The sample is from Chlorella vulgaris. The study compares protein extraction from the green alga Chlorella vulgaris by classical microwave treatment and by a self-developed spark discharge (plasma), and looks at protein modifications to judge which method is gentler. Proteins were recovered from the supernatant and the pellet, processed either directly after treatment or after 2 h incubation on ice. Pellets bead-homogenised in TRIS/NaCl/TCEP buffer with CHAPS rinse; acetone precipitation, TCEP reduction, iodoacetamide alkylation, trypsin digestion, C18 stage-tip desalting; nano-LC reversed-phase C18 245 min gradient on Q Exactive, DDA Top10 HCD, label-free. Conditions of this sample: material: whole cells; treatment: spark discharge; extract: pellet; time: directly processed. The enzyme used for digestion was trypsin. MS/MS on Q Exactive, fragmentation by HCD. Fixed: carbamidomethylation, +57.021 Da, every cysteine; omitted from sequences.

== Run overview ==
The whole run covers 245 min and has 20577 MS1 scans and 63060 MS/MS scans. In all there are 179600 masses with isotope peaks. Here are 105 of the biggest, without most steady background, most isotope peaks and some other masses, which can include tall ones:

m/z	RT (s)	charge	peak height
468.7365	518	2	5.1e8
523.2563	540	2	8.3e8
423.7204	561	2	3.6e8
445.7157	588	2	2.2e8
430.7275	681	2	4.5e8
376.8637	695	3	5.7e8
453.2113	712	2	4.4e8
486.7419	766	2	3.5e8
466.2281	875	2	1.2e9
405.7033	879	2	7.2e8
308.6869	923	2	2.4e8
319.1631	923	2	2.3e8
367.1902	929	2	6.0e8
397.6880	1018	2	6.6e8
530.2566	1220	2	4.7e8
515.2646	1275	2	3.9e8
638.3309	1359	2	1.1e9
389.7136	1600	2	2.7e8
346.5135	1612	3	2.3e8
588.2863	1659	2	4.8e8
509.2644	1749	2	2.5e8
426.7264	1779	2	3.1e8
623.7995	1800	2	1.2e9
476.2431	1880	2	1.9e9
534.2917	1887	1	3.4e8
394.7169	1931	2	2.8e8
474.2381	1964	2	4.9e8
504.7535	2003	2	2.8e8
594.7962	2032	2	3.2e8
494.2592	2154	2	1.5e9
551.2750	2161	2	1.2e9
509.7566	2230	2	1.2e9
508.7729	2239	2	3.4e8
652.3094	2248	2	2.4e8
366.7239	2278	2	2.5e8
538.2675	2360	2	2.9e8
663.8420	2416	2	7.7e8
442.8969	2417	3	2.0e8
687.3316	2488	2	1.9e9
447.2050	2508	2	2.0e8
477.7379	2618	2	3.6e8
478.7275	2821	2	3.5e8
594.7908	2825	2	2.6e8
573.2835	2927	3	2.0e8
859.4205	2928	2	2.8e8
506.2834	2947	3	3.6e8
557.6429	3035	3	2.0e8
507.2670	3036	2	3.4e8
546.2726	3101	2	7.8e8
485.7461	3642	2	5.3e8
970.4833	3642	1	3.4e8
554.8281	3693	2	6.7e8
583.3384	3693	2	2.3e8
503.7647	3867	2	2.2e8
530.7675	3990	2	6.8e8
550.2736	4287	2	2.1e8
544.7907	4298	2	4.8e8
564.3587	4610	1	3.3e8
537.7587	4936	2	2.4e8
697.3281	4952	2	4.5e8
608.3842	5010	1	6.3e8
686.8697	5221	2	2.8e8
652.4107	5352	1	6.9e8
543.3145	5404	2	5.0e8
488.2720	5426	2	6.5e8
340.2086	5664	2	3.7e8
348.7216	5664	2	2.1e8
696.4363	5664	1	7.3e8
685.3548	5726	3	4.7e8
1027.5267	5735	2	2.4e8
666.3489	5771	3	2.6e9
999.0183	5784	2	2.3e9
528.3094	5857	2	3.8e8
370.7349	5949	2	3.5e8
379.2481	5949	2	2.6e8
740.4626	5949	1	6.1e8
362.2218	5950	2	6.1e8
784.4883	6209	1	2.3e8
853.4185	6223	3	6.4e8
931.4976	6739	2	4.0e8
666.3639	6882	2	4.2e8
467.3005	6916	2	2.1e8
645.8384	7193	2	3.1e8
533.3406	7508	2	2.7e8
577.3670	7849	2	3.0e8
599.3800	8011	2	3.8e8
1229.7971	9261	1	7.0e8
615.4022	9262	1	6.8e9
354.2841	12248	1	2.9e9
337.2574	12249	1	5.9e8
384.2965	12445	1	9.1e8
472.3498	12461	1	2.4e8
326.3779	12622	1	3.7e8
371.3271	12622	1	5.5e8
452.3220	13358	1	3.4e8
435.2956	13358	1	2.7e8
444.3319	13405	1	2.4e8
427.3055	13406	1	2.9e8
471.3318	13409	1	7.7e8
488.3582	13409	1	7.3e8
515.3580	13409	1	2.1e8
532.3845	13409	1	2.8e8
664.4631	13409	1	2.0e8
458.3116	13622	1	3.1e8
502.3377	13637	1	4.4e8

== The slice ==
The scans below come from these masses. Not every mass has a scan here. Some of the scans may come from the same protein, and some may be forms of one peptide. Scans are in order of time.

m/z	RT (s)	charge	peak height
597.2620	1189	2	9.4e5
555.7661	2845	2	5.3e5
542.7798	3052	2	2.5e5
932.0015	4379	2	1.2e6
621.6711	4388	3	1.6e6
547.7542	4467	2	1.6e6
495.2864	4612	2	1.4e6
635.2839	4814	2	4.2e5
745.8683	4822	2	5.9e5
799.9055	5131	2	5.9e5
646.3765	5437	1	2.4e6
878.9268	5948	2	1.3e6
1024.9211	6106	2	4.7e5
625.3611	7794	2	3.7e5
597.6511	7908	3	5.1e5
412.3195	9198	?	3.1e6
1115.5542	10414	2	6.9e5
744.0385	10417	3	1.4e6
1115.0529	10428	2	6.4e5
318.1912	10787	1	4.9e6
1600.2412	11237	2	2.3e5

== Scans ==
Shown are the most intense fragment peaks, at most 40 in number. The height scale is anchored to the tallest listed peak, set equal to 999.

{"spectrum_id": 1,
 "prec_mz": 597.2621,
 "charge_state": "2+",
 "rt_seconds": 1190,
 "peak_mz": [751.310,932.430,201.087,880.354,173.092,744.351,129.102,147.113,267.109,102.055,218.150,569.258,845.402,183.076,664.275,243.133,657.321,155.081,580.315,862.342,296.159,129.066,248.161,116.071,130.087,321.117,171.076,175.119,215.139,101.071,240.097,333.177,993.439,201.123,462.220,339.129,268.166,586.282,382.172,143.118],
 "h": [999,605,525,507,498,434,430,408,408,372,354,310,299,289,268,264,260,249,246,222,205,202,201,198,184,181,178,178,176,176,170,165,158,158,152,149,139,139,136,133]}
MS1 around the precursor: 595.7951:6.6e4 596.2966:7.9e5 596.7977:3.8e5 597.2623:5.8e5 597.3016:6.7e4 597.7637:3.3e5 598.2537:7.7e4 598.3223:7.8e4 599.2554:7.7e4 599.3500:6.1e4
Potential peptides:
- EALESSDEDAK: high
Protein: Coatomer subunit beta (D9Q98_000674, A0A9D4TYT5)
Peak identities: 147.11: y1; 218.15: y2; 333.18: y3; 462.22: y4; 664.28: y6; 751.31: y7; 880.35: y8; 993.44: y9; 201.09: b2; 129.10: y1-H2O; 130.09: y1-NH3; 201.12: y2-NH3; 862.34: y8-H2O; 183.08: b2-H2O; 296.16: b3-H2O; 102.06: a1; 173.09: a2; 215.14: internal LE-CO; 243.13: internal LE

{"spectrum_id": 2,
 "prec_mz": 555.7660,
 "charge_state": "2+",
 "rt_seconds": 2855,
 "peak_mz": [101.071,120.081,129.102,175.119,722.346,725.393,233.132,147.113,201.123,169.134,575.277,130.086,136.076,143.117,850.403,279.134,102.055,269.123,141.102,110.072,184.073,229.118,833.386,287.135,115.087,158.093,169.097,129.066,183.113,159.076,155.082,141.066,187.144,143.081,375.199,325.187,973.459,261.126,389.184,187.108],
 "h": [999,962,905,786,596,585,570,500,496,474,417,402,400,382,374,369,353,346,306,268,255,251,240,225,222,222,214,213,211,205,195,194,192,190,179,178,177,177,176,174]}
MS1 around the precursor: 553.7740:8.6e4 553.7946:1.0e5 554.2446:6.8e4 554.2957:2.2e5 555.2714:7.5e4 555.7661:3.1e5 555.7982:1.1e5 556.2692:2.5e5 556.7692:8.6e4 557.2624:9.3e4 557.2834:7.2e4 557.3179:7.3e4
Potential peptides:
- M[Oxidation]LQFAEAER: high
Protein: Uncharacterized protein (D9Q98_006344, A0A9D4TK43)
Peak identities: 175.12: y1; 375.20: y3; 575.28: y5; 722.35: y6; 850.40: y7; 261.13: b2; 389.18: b3; 158.09: y1-NH3; 287.14: y2-NH3; 279.13: y5-H2O 2+; 325.19: b3-CH4SO; 233.13: a2; 101.07: Q immonium; 102.06: E immonium; 120.08: F immonium

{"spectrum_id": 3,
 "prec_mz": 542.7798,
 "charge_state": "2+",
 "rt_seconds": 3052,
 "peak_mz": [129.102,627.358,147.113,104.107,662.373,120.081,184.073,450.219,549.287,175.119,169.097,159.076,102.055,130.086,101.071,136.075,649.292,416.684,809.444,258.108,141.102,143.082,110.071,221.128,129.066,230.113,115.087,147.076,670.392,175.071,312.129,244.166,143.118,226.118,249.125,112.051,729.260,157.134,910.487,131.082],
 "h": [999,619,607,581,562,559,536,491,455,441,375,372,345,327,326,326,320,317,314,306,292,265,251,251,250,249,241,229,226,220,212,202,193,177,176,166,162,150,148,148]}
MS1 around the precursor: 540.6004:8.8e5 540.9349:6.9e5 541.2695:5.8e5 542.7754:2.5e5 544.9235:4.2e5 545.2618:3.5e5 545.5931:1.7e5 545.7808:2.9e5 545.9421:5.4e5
Potential peptides:
- SSTFLVSTDK: high
Protein: Coatomer subunit beta (D9Q98_000674, A0A9D4TYT5)
Peak identities: 147.11: y1; 450.22: y4; 549.29: y5; 662.37: y6; 809.44: y7; 910.49: y8; 175.07: b2; 129.10: y1-H2O; 130.09: y1-NH3; 258.11: b3-H2O; 147.08: a2; 120.08: F immonium

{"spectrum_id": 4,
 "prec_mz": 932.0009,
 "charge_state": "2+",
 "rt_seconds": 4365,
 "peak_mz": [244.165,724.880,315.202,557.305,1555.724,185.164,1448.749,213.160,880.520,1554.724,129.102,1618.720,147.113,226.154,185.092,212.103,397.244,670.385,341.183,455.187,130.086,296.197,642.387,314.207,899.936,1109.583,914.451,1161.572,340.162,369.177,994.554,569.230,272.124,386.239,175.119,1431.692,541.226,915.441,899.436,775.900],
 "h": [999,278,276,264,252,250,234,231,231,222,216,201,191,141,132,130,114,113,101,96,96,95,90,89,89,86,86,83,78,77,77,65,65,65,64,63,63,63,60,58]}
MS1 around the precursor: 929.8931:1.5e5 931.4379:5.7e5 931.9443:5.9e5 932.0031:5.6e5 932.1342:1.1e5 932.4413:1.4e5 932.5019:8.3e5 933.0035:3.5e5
Potential peptides:
- IVTTPNQDNPLLGNAPAK: fairly high
Protein: superoxide dismutase (D9Q98_010592, A0A9D4TQF6)
Peak identities: 147.11: y1; 315.20: y3; 386.24: y4; 557.31: y6; 670.39: y7; 880.52: y9; 994.55: y10; 1109.58: y11; 1448.75: y14; 724.88: y14 2+; 213.16: b2; 314.21: b3; 129.10: y1-H2O; 130.09: y1-NH3; 296.20: b3-H2O; 397.24: b4-H2O; 185.16: a2; 212.10: internal PN; 340.16: internal PNQ; 455.19: internal PNQD; 569.23: internal PNQDN

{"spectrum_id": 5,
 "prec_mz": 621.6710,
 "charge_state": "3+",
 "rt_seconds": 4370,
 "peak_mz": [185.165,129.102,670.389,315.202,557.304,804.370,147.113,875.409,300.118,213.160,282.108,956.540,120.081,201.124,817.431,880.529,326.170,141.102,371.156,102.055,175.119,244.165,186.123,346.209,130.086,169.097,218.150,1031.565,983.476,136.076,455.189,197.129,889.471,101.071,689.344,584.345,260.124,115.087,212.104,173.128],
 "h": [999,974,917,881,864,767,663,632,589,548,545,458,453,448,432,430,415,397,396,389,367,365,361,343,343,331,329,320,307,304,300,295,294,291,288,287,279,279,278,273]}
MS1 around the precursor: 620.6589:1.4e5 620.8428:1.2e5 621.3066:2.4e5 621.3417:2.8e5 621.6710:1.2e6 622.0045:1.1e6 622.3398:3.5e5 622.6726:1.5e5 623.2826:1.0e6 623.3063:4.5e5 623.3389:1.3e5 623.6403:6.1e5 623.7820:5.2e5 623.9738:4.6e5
The same neutral mass as scan 4, at another charge and at about the same time. The peaks in common include that scan's b2, y1, y3, y6, y7 and y9.
Potential peptides:
- IVTTPNQDNPLLGNAPAK: fairly high
Protein: superoxide dismutase (D9Q98_010592, A0A9D4TQF6)
Peak identities: 147.11: y1; 218.15: y2; 315.20: y3; 557.30: y6; 670.39: y7; 880.53: y9; 213.16: b2; 983.48: b9; 129.10: y1-H2O; 130.09: y1-NH3; 201.12: y2-NH3; 185.17: a2; 455.19: internal PNQD; 101.07: Q immonium

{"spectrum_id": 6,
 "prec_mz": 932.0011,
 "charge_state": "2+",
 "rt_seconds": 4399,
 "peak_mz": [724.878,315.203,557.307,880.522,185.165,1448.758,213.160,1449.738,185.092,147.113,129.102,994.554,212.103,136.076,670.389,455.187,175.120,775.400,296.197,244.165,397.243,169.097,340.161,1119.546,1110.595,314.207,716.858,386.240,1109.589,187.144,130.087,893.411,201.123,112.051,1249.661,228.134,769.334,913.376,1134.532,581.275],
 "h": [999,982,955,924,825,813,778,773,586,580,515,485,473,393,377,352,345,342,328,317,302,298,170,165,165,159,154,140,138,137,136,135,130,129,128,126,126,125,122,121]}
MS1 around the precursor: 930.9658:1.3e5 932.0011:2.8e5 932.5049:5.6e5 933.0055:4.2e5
The same precursor as scan 4. Shared peaks include scan 4's y4, y6, y7, y9, y10, y11, y14 and y14 2+.
Potential peptides:
- IVTTPNQDNPLLGNAPAK: high
Protein: superoxide dismutase (D9Q98_010592, A0A9D4TQF6)
Peak identities: 147.11: y1; 315.20: y3; 386.24: y4; 557.31: y6; 670.39: y7; 880.52: y9; 994.55: y10; 1109.59: y11; 1448.76: y14; 724.88: y14 2+; 775.40: y15 2+; 213.16: b2; 314.21: b3; 129.10: y1-H2O; 130.09: y1-NH3; 201.12: y2-NH3; 296.20: b3-H2O; 397.24: b4-H2O; 185.17: a2; 169.10: internal AP; 212.10: internal PN; 340.16: internal PNQ; 455.19: internal PNQD; 1110.60: y11 iso1

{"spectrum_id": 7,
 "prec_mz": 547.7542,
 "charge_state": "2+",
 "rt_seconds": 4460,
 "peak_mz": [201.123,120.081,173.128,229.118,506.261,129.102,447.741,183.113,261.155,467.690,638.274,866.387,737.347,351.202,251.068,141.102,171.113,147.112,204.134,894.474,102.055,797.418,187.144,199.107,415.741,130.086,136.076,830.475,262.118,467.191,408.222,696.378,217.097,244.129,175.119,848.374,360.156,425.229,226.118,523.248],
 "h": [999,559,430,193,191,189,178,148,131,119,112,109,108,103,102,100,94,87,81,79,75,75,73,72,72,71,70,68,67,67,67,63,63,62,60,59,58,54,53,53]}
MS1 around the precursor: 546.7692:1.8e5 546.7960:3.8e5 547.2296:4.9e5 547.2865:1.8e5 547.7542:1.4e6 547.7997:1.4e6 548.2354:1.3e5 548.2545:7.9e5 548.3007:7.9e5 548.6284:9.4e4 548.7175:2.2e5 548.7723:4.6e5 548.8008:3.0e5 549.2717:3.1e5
Potential peptides:
- DLEVDDFNK: high
Protein: Glucosamine 6-phosphate N-acetyltransferase (D9Q98_001633, A0A9D4Z055)
Peak identities: 147.11: y1; 261.16: y2; 408.22: y3; 523.25: y4; 638.27: y5; 737.35: y6; 866.39: y7; 229.12: b2; 129.10: y1-H2O; 130.09: y1-NH3; 244.13: y2-NH3; 848.37: y7-H2O; 201.12: a2; 262.12: internal FN; 102.06: E immonium; 120.08: F immonium

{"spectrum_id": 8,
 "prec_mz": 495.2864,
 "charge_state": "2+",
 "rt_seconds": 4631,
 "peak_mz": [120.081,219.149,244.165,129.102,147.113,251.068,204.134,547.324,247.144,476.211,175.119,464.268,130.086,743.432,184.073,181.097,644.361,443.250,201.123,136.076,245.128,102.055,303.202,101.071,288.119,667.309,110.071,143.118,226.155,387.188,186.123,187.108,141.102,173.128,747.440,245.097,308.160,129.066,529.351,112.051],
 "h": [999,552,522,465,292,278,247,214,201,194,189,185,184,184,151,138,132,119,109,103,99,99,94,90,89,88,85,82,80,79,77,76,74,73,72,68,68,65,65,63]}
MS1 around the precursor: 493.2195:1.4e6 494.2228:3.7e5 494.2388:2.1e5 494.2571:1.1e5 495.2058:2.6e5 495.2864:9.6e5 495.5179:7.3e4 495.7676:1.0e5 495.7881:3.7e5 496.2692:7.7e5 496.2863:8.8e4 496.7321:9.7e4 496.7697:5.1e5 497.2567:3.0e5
Potential peptides:
- VFVTDALPK: high
Protein: 2-hydroxyacyl-CoA lyase (D9Q98_008304, A0A9D4TGG6)
Peak identities: 147.11: y1; 244.17: y2; 644.36: y6; 743.43: y7; 247.14: b2; 129.10: y1-H2O; 130.09: y1-NH3; 226.16: y2-H2O; 219.15: a2; 173.13: internal VT-CO; 201.12: internal VT; 288.12: internal TDA; 387.19: internal VTDA; 120.08: F immonium

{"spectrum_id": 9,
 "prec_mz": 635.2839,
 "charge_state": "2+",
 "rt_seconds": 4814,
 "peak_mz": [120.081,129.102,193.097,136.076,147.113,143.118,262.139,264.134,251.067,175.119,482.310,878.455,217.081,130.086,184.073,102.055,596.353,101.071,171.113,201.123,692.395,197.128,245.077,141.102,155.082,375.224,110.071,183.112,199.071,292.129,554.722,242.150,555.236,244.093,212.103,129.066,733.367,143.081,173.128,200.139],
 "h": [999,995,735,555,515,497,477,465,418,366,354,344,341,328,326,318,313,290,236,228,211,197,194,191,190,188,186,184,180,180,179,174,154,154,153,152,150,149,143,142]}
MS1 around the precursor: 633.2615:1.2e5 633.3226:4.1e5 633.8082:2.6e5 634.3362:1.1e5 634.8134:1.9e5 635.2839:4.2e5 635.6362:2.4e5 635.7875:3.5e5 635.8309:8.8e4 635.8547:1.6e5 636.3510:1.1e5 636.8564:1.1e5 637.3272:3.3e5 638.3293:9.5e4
Potential peptides:
- DEM[Oxidation]GEGFLIDK: high
Protein: 6-phosphogluconate dehydrogenase, decarboxylating (D9Q98_001144, A0A9D4TZ99)
Peak identities: 147.11: y1; 262.14: y2; 375.22: y3; 692.40: y6; 878.46: y8; 245.08: b2; 129.10: y1-H2O; 130.09: y1-NH3; 217.08: a2; 244.09: internal GEG; 102.06: E immonium; 120.08: F immonium

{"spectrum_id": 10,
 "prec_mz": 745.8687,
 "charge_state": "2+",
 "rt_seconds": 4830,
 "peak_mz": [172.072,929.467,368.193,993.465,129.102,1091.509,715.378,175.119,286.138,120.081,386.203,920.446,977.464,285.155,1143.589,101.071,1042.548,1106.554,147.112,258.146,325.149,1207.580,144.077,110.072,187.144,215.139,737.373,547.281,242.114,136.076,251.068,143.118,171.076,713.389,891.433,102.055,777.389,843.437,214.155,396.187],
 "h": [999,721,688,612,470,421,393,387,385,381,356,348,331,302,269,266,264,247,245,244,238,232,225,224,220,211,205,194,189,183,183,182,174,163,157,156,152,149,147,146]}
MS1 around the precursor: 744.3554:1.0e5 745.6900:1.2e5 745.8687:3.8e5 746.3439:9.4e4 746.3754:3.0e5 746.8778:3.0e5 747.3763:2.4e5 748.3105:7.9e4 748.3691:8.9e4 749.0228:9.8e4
Potential peptides:
- GDIINGPEFTAEAR as its M+1 isotope: fairly high
Peak identities: 175.12: y1; 547.28: y5; 920.45: y8; 977.46: y9; 1091.51: y10; 286.14: b3; 258.15: a3; 285.16: internal ING; 102.06: E immonium; 120.08: F immonium

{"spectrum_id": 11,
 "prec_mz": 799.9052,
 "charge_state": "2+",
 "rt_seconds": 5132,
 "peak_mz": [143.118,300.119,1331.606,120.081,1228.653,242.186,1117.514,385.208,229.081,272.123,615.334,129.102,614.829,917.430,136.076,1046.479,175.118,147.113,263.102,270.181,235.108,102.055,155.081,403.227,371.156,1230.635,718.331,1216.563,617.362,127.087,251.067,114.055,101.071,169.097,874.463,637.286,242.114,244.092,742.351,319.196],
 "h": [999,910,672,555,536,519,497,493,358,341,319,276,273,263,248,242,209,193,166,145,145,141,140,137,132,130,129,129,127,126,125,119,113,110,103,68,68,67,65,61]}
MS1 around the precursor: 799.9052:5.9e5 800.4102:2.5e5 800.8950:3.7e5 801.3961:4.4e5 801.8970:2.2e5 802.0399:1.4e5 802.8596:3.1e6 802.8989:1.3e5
Potential peptides:
- [Acetyl]-ADAAPGSLEQGLQTAK: high
Protein: spermidine synthase (D9Q98_002342, A0A9D4Z064)
Peak identities: 147.11: y1; 319.20: y3; 617.36: y6; 874.46: y8; 1228.65: y12; 614.83: y12 2+; 114.06: b1; 229.08: b2; 300.12: b3; 371.16: b4; 129.10: y1-H2O; 272.12: a3; 242.11: internal PGS; 101.07: Q immonium; 102.06: E immonium; 615.33: y12 2+ iso1

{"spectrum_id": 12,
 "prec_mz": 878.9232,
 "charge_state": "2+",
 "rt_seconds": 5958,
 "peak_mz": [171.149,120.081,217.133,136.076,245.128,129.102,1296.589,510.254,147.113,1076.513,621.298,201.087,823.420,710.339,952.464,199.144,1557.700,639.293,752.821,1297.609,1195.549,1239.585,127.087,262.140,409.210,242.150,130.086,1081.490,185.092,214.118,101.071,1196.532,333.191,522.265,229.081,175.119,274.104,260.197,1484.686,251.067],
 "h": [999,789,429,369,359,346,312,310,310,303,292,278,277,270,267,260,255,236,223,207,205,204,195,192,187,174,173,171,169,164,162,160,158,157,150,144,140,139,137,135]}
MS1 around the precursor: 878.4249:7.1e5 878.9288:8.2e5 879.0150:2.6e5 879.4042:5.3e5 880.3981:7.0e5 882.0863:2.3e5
Potential peptides:
- VVGGFTNEELAETFDK as its M+1 isotope: high
Protein: 6-phosphogluconate dehydrogenase, decarboxylating (D9Q98_001144, A0A9D4TZ99)
Peak identities: 147.11: y1; 262.14: y2; 409.21: y3; 510.25: y4; 639.29: y5; 710.34: y6; 823.42: y7; 952.46: y8; 1081.49: y9; 1195.55: y10; 1296.59: y11; 1557.70: y14; 199.14: b2; 129.10: y1-H2O; 130.09: y1-NH3; 621.30: y5-H2O; 171.15: a2; 201.09: internal AE; 214.12: internal VGG; 120.08: F immonium

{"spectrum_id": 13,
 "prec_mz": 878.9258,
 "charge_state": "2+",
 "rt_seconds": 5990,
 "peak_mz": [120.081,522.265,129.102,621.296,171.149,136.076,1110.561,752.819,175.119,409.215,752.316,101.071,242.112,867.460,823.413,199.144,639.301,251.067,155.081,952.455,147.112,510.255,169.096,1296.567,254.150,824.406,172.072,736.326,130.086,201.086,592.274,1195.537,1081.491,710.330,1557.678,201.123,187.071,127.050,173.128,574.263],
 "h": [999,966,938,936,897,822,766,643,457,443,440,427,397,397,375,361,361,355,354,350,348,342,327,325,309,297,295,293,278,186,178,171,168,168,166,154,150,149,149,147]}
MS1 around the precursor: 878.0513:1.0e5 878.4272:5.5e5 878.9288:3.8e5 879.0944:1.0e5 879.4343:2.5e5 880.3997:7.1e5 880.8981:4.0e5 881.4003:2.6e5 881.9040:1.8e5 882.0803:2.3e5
Potential peptides:
- VVGGFTNEELAETFDK as its M+1 isotope: high
Protein: 6-phosphogluconate dehydrogenase, decarboxylating (D9Q98_001144, A0A9D4TZ99)
Peak identities: 147.11: y1; 409.22: y3; 510.26: y4; 639.30: y5; 710.33: y6; 823.41: y7; 952.46: y8; 1081.49: y9; 1195.54: y10; 1296.57: y11; 1557.68: y14; 199.14: b2; 129.10: y1-H2O; 130.09: y1-NH3; 621.30: y5-H2O; 171.15: a2; 120.08: F immonium

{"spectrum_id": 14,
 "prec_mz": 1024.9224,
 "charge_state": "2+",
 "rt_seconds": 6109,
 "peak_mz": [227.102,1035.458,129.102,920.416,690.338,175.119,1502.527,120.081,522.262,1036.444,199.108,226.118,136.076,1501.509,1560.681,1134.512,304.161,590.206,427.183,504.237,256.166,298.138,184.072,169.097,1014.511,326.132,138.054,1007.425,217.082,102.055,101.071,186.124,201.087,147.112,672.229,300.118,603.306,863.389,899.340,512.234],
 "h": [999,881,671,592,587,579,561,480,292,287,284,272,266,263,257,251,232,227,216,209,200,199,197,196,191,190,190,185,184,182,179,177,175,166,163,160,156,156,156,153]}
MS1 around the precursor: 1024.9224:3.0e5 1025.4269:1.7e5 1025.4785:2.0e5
Potential peptides: no peptide assigned

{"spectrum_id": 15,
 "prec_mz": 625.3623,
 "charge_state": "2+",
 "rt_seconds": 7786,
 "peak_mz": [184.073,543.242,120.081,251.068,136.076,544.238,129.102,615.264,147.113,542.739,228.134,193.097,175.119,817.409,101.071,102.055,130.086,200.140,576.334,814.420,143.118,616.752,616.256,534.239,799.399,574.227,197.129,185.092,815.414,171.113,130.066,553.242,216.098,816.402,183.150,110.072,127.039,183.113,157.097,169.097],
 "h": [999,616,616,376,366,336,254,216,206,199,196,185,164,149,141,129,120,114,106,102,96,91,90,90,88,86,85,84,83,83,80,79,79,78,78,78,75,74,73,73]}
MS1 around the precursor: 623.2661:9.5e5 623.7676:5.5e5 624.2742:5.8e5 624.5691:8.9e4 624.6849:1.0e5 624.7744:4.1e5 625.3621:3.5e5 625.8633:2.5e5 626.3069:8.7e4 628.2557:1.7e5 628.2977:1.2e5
Potential peptides:
- GYLNLLSQLTK: low
Protein: Glucosamine 6-phosphate N-acetyltransferase (D9Q98_001633, A0A9D4Z055), if the peptide is right
Peak identities: 147.11: y1; 576.33: y5; 129.10: y1-H2O; 130.09: y1-NH3; 193.10: a2; 101.07: Q immonium; 136.08: Y immonium

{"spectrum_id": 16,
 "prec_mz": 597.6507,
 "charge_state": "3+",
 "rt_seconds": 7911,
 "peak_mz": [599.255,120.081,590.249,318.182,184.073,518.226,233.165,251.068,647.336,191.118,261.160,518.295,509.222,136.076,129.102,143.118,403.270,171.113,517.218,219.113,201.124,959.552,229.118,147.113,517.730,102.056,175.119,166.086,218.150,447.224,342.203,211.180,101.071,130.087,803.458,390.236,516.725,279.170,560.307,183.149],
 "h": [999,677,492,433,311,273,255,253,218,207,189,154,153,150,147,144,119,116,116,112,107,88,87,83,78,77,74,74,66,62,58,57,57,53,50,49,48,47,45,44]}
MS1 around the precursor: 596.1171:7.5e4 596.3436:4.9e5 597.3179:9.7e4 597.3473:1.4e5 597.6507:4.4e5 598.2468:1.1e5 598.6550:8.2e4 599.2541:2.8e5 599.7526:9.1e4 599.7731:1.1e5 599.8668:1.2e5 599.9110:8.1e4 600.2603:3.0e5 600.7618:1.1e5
Potential peptides:
- AFIDLLDQNIEGATAAK as its M+1 isotope: high
Protein: Uncharacterized protein (D9Q98_006344, A0A9D4TK43)
Peak identities: 147.11: y1; 218.15: y2; 390.24: y4; 518.30: y6; 647.34: y7; 219.11: b2; 447.22: b4; 560.31: b5; 129.10: y1-H2O; 130.09: y1-NH3; 201.12: y2-NH3; 191.12: a2; 342.20: internal IDL; 101.07: Q immonium; 102.06: E immonium; 120.08: F immonium

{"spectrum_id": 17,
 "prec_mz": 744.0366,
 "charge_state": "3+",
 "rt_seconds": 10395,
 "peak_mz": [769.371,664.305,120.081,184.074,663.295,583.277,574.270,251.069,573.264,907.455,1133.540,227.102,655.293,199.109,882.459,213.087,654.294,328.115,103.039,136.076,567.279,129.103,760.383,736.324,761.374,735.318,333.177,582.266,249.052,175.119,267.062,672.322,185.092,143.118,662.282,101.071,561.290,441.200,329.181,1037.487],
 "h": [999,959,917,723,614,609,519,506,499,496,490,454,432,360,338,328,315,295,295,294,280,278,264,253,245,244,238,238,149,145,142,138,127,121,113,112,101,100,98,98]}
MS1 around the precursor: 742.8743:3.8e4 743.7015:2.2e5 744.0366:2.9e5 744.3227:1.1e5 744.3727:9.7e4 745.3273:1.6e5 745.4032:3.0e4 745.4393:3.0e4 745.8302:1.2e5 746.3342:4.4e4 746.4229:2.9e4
Potential peptides:
- DPDLTNLLVDPEFAQDLADK as its M+1 isotope: high
Protein: 6-phosphogluconate dehydrogenase, decarboxylating (D9Q98_001144, A0A9D4TZ99)
Peak identities: 333.18: y3; 561.29: y5; 760.38: y7; 907.46: y8; 1133.54: y10; 567.28: y10 2+; 213.09: b2; 328.12: b3; 441.20: b4; 769.37: b7; 882.46: b8; 129.10: y1-H2O; 672.32: y6-NH3; 185.09: a2; 329.18: internal LTN; 573.26: internal PEFAQ; 101.07: Q immonium; 120.08: F immonium; 574.27: internal PEFAQ iso1

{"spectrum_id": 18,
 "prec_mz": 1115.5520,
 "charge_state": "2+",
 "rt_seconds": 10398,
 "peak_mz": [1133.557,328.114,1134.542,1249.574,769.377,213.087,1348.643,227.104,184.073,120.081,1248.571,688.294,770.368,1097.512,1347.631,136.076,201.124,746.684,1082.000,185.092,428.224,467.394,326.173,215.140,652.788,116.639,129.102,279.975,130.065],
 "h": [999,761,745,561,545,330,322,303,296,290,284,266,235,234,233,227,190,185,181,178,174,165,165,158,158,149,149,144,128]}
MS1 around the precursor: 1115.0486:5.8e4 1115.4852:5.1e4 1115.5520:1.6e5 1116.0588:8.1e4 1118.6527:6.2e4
Potential peptides:
- DPDLTNLLVDPEFAQDLADK as its M+1 isotope: fairly high
Protein: 6-phosphogluconate dehydrogenase, decarboxylating (D9Q98_001144, A0A9D4TZ99)
Peak identities: 1133.56: y10; 1248.57: y11; 1347.63: y12; 213.09: b2; 328.11: b3; 769.38: b7; 129.10: y1-H2O; 185.09: a2; 215.14: internal LT; 227.10: internal PE; 326.17: internal PDL; 688.29: internal PEFAQD; 120.08: F immonium; 1249.57: y11 iso1; 1348.64: y12 iso1

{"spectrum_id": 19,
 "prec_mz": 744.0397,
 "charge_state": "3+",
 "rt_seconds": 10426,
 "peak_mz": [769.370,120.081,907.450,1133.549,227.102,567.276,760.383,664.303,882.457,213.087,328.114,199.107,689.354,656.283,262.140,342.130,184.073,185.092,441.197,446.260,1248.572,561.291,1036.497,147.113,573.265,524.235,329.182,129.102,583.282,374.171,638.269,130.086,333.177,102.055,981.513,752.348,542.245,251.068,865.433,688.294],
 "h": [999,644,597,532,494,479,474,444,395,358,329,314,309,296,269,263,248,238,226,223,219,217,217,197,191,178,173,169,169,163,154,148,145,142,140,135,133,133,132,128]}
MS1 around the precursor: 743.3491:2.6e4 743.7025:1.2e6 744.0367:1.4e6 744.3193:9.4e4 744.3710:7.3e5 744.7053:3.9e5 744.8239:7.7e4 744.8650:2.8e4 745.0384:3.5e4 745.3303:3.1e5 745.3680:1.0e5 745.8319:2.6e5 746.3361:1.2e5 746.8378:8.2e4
Potential peptides:
- DPDLTNLLVDPEFAQDLADK as its M+1 isotope: high
Protein: 6-phosphogluconate dehydrogenase, decarboxylating (D9Q98_001144, A0A9D4TZ99)
Peak identities: 147.11: y1; 262.14: y2; 333.18: y3; 446.26: y4; 561.29: y5; 760.38: y7; 907.45: y8; 1036.50: y9; 1133.55: y10; 567.28: y10 2+; 1248.57: y11; 213.09: b2; 328.11: b3; 441.20: b4; 542.25: b5; 656.28: b6; 769.37: b7; 882.46: b8; 129.10: y1-H2O; 130.09: y1-NH3; 524.24: b5-H2O; 752.35: b7-NH3; 865.43: b8-NH3; 185.09: a2; 199.11: internal PE-CO; 227.10: internal PE; 329.18: internal LTN; 342.13: internal DPE; 374.17: internal PEF; 573.27: internal PEFAQ; 688.29: internal PEFAQD; 102.06: E immonium; 120.08: F immonium

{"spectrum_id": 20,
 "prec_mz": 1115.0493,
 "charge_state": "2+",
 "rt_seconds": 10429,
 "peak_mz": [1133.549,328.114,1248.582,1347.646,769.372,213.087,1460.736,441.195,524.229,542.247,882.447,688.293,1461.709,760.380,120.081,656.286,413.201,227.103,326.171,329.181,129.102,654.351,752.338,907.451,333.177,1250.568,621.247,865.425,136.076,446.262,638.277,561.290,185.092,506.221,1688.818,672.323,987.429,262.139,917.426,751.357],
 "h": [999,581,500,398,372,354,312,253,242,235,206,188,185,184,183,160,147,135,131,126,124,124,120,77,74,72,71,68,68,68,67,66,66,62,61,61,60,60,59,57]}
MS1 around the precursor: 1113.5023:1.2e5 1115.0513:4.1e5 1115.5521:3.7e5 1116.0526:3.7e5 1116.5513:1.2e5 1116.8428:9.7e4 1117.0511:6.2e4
Potential peptides:
- DPDLTNLLVDPEFAQDLADK: high
Protein: 6-phosphogluconate dehydrogenase, decarboxylating (D9Q98_001144, A0A9D4TZ99)
Peak identities: 262.14: y2; 333.18: y3; 446.26: y4; 561.29: y5; 760.38: y7; 907.45: y8; 1133.55: y10; 1248.58: y11; 1347.65: y12; 1460.74: y13; 213.09: b2; 328.11: b3; 441.20: b4; 542.25: b5; 656.29: b6; 769.37: b7; 882.45: b8; 129.10: y1-H2O; 672.32: y6-NH3; 524.23: b5-H2O; 638.28: b6-H2O; 751.36: b7-H2O; 752.34: b7-NH3; 865.43: b8-NH3; 185.09: a2; 413.20: a4; 227.10: internal PE; 326.17: internal PDL; 329.18: internal LTN; 688.29: internal PEFAQD; 120.08: F immonium

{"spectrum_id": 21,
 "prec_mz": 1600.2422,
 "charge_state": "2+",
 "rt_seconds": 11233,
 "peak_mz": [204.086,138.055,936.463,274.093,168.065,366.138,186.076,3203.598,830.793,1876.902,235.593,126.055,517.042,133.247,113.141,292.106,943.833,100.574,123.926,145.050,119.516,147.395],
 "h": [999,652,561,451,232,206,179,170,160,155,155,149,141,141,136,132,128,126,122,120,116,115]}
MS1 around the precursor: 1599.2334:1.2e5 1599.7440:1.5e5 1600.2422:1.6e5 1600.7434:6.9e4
Potential peptides: no peptide assigned

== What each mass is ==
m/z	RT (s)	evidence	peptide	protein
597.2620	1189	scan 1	EALESSDEDAK	Coatomer subunit beta (A0A9D4TYT5)
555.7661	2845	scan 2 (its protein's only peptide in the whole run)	M[Oxidation]LQFAEAER	Uncharacterized protein (A0A9D4TK43) (rests on one peptide)
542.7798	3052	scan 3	SSTFLVSTDK	Coatomer subunit beta (A0A9D4TYT5)
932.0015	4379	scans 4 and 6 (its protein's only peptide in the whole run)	IVTTPNQDNPLLGNAPAK	superoxide dismutase (A0A9D4TQF6) (rests on one peptide)
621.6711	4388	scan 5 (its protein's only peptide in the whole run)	IVTTPNQDNPLLGNAPAK	superoxide dismutase (A0A9D4TQF6) (rests on one peptide)
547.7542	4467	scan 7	DLEVDDFNK	Glucosamine 6-phosphate N-acetyltransferase (A0A9D4Z055)
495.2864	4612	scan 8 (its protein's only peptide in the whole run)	VFVTDALPK	2-hydroxyacyl-CoA lyase (A0A9D4TGG6) (rests on one peptide)
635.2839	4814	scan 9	DEM[Oxidation]GEGFLIDK	6-phosphogluconate dehydrogenase, decarboxylating (A0A9D4TZ99)
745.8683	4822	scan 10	GDIINGPEFTAEAR as its M+1 isotope	-
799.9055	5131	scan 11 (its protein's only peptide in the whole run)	[Acetyl]-ADAAPGSLEQGLQTAK	spermidine synthase (A0A9D4Z064) (rests on one peptide)
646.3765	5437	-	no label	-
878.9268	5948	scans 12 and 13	VVGGFTNEELAETFDK as its M+1 isotope	6-phosphogluconate dehydrogenase, decarboxylating (A0A9D4TZ99)
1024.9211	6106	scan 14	no label	-
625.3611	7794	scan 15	GYLNLLSQLTK (uncertain)	Glucosamine 6-phosphate N-acetyltransferase (A0A9D4Z055), if the peptide is right
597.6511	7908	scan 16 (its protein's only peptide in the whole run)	AFIDLLDQNIEGATAAK as its M+1 isotope	Uncharacterized protein (A0A9D4TK43) (rests on one peptide)
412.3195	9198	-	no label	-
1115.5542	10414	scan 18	DPDLTNLLVDPEFAQDLADK as its M+1 isotope	6-phosphogluconate dehydrogenase, decarboxylating (A0A9D4TZ99)
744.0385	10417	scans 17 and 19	DPDLTNLLVDPEFAQDLADK as its M+1 isotope	6-phosphogluconate dehydrogenase, decarboxylating (A0A9D4TZ99)
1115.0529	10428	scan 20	DPDLTNLLVDPEFAQDLADK	6-phosphogluconate dehydrogenase, decarboxylating (A0A9D4TZ99)
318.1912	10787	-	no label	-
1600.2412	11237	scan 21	no label	-

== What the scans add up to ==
- Scans 1 and 3: 2 peptides of Coatomer subunit beta (D9Q98_000674, A0A9D4TYT5). These scans cover residues 9-18 and 28-38 of its 959 residues.
- Scans 2 and 16: 2 peptides of Uncharacterized protein (D9Q98_006344, A0A9D4TK43). These scans cover residues 74-82 and 206-222 of its 242 residues.
- Scans 9, 12, 13, 17, 18, 19 and 20: 3 peptides of 6-phosphogluconate dehydrogenase, decarboxylating (D9Q98_001144, A0A9D4TZ99). These scans cover residues 281-296, 318-328 and 463-482 of its 566 residues.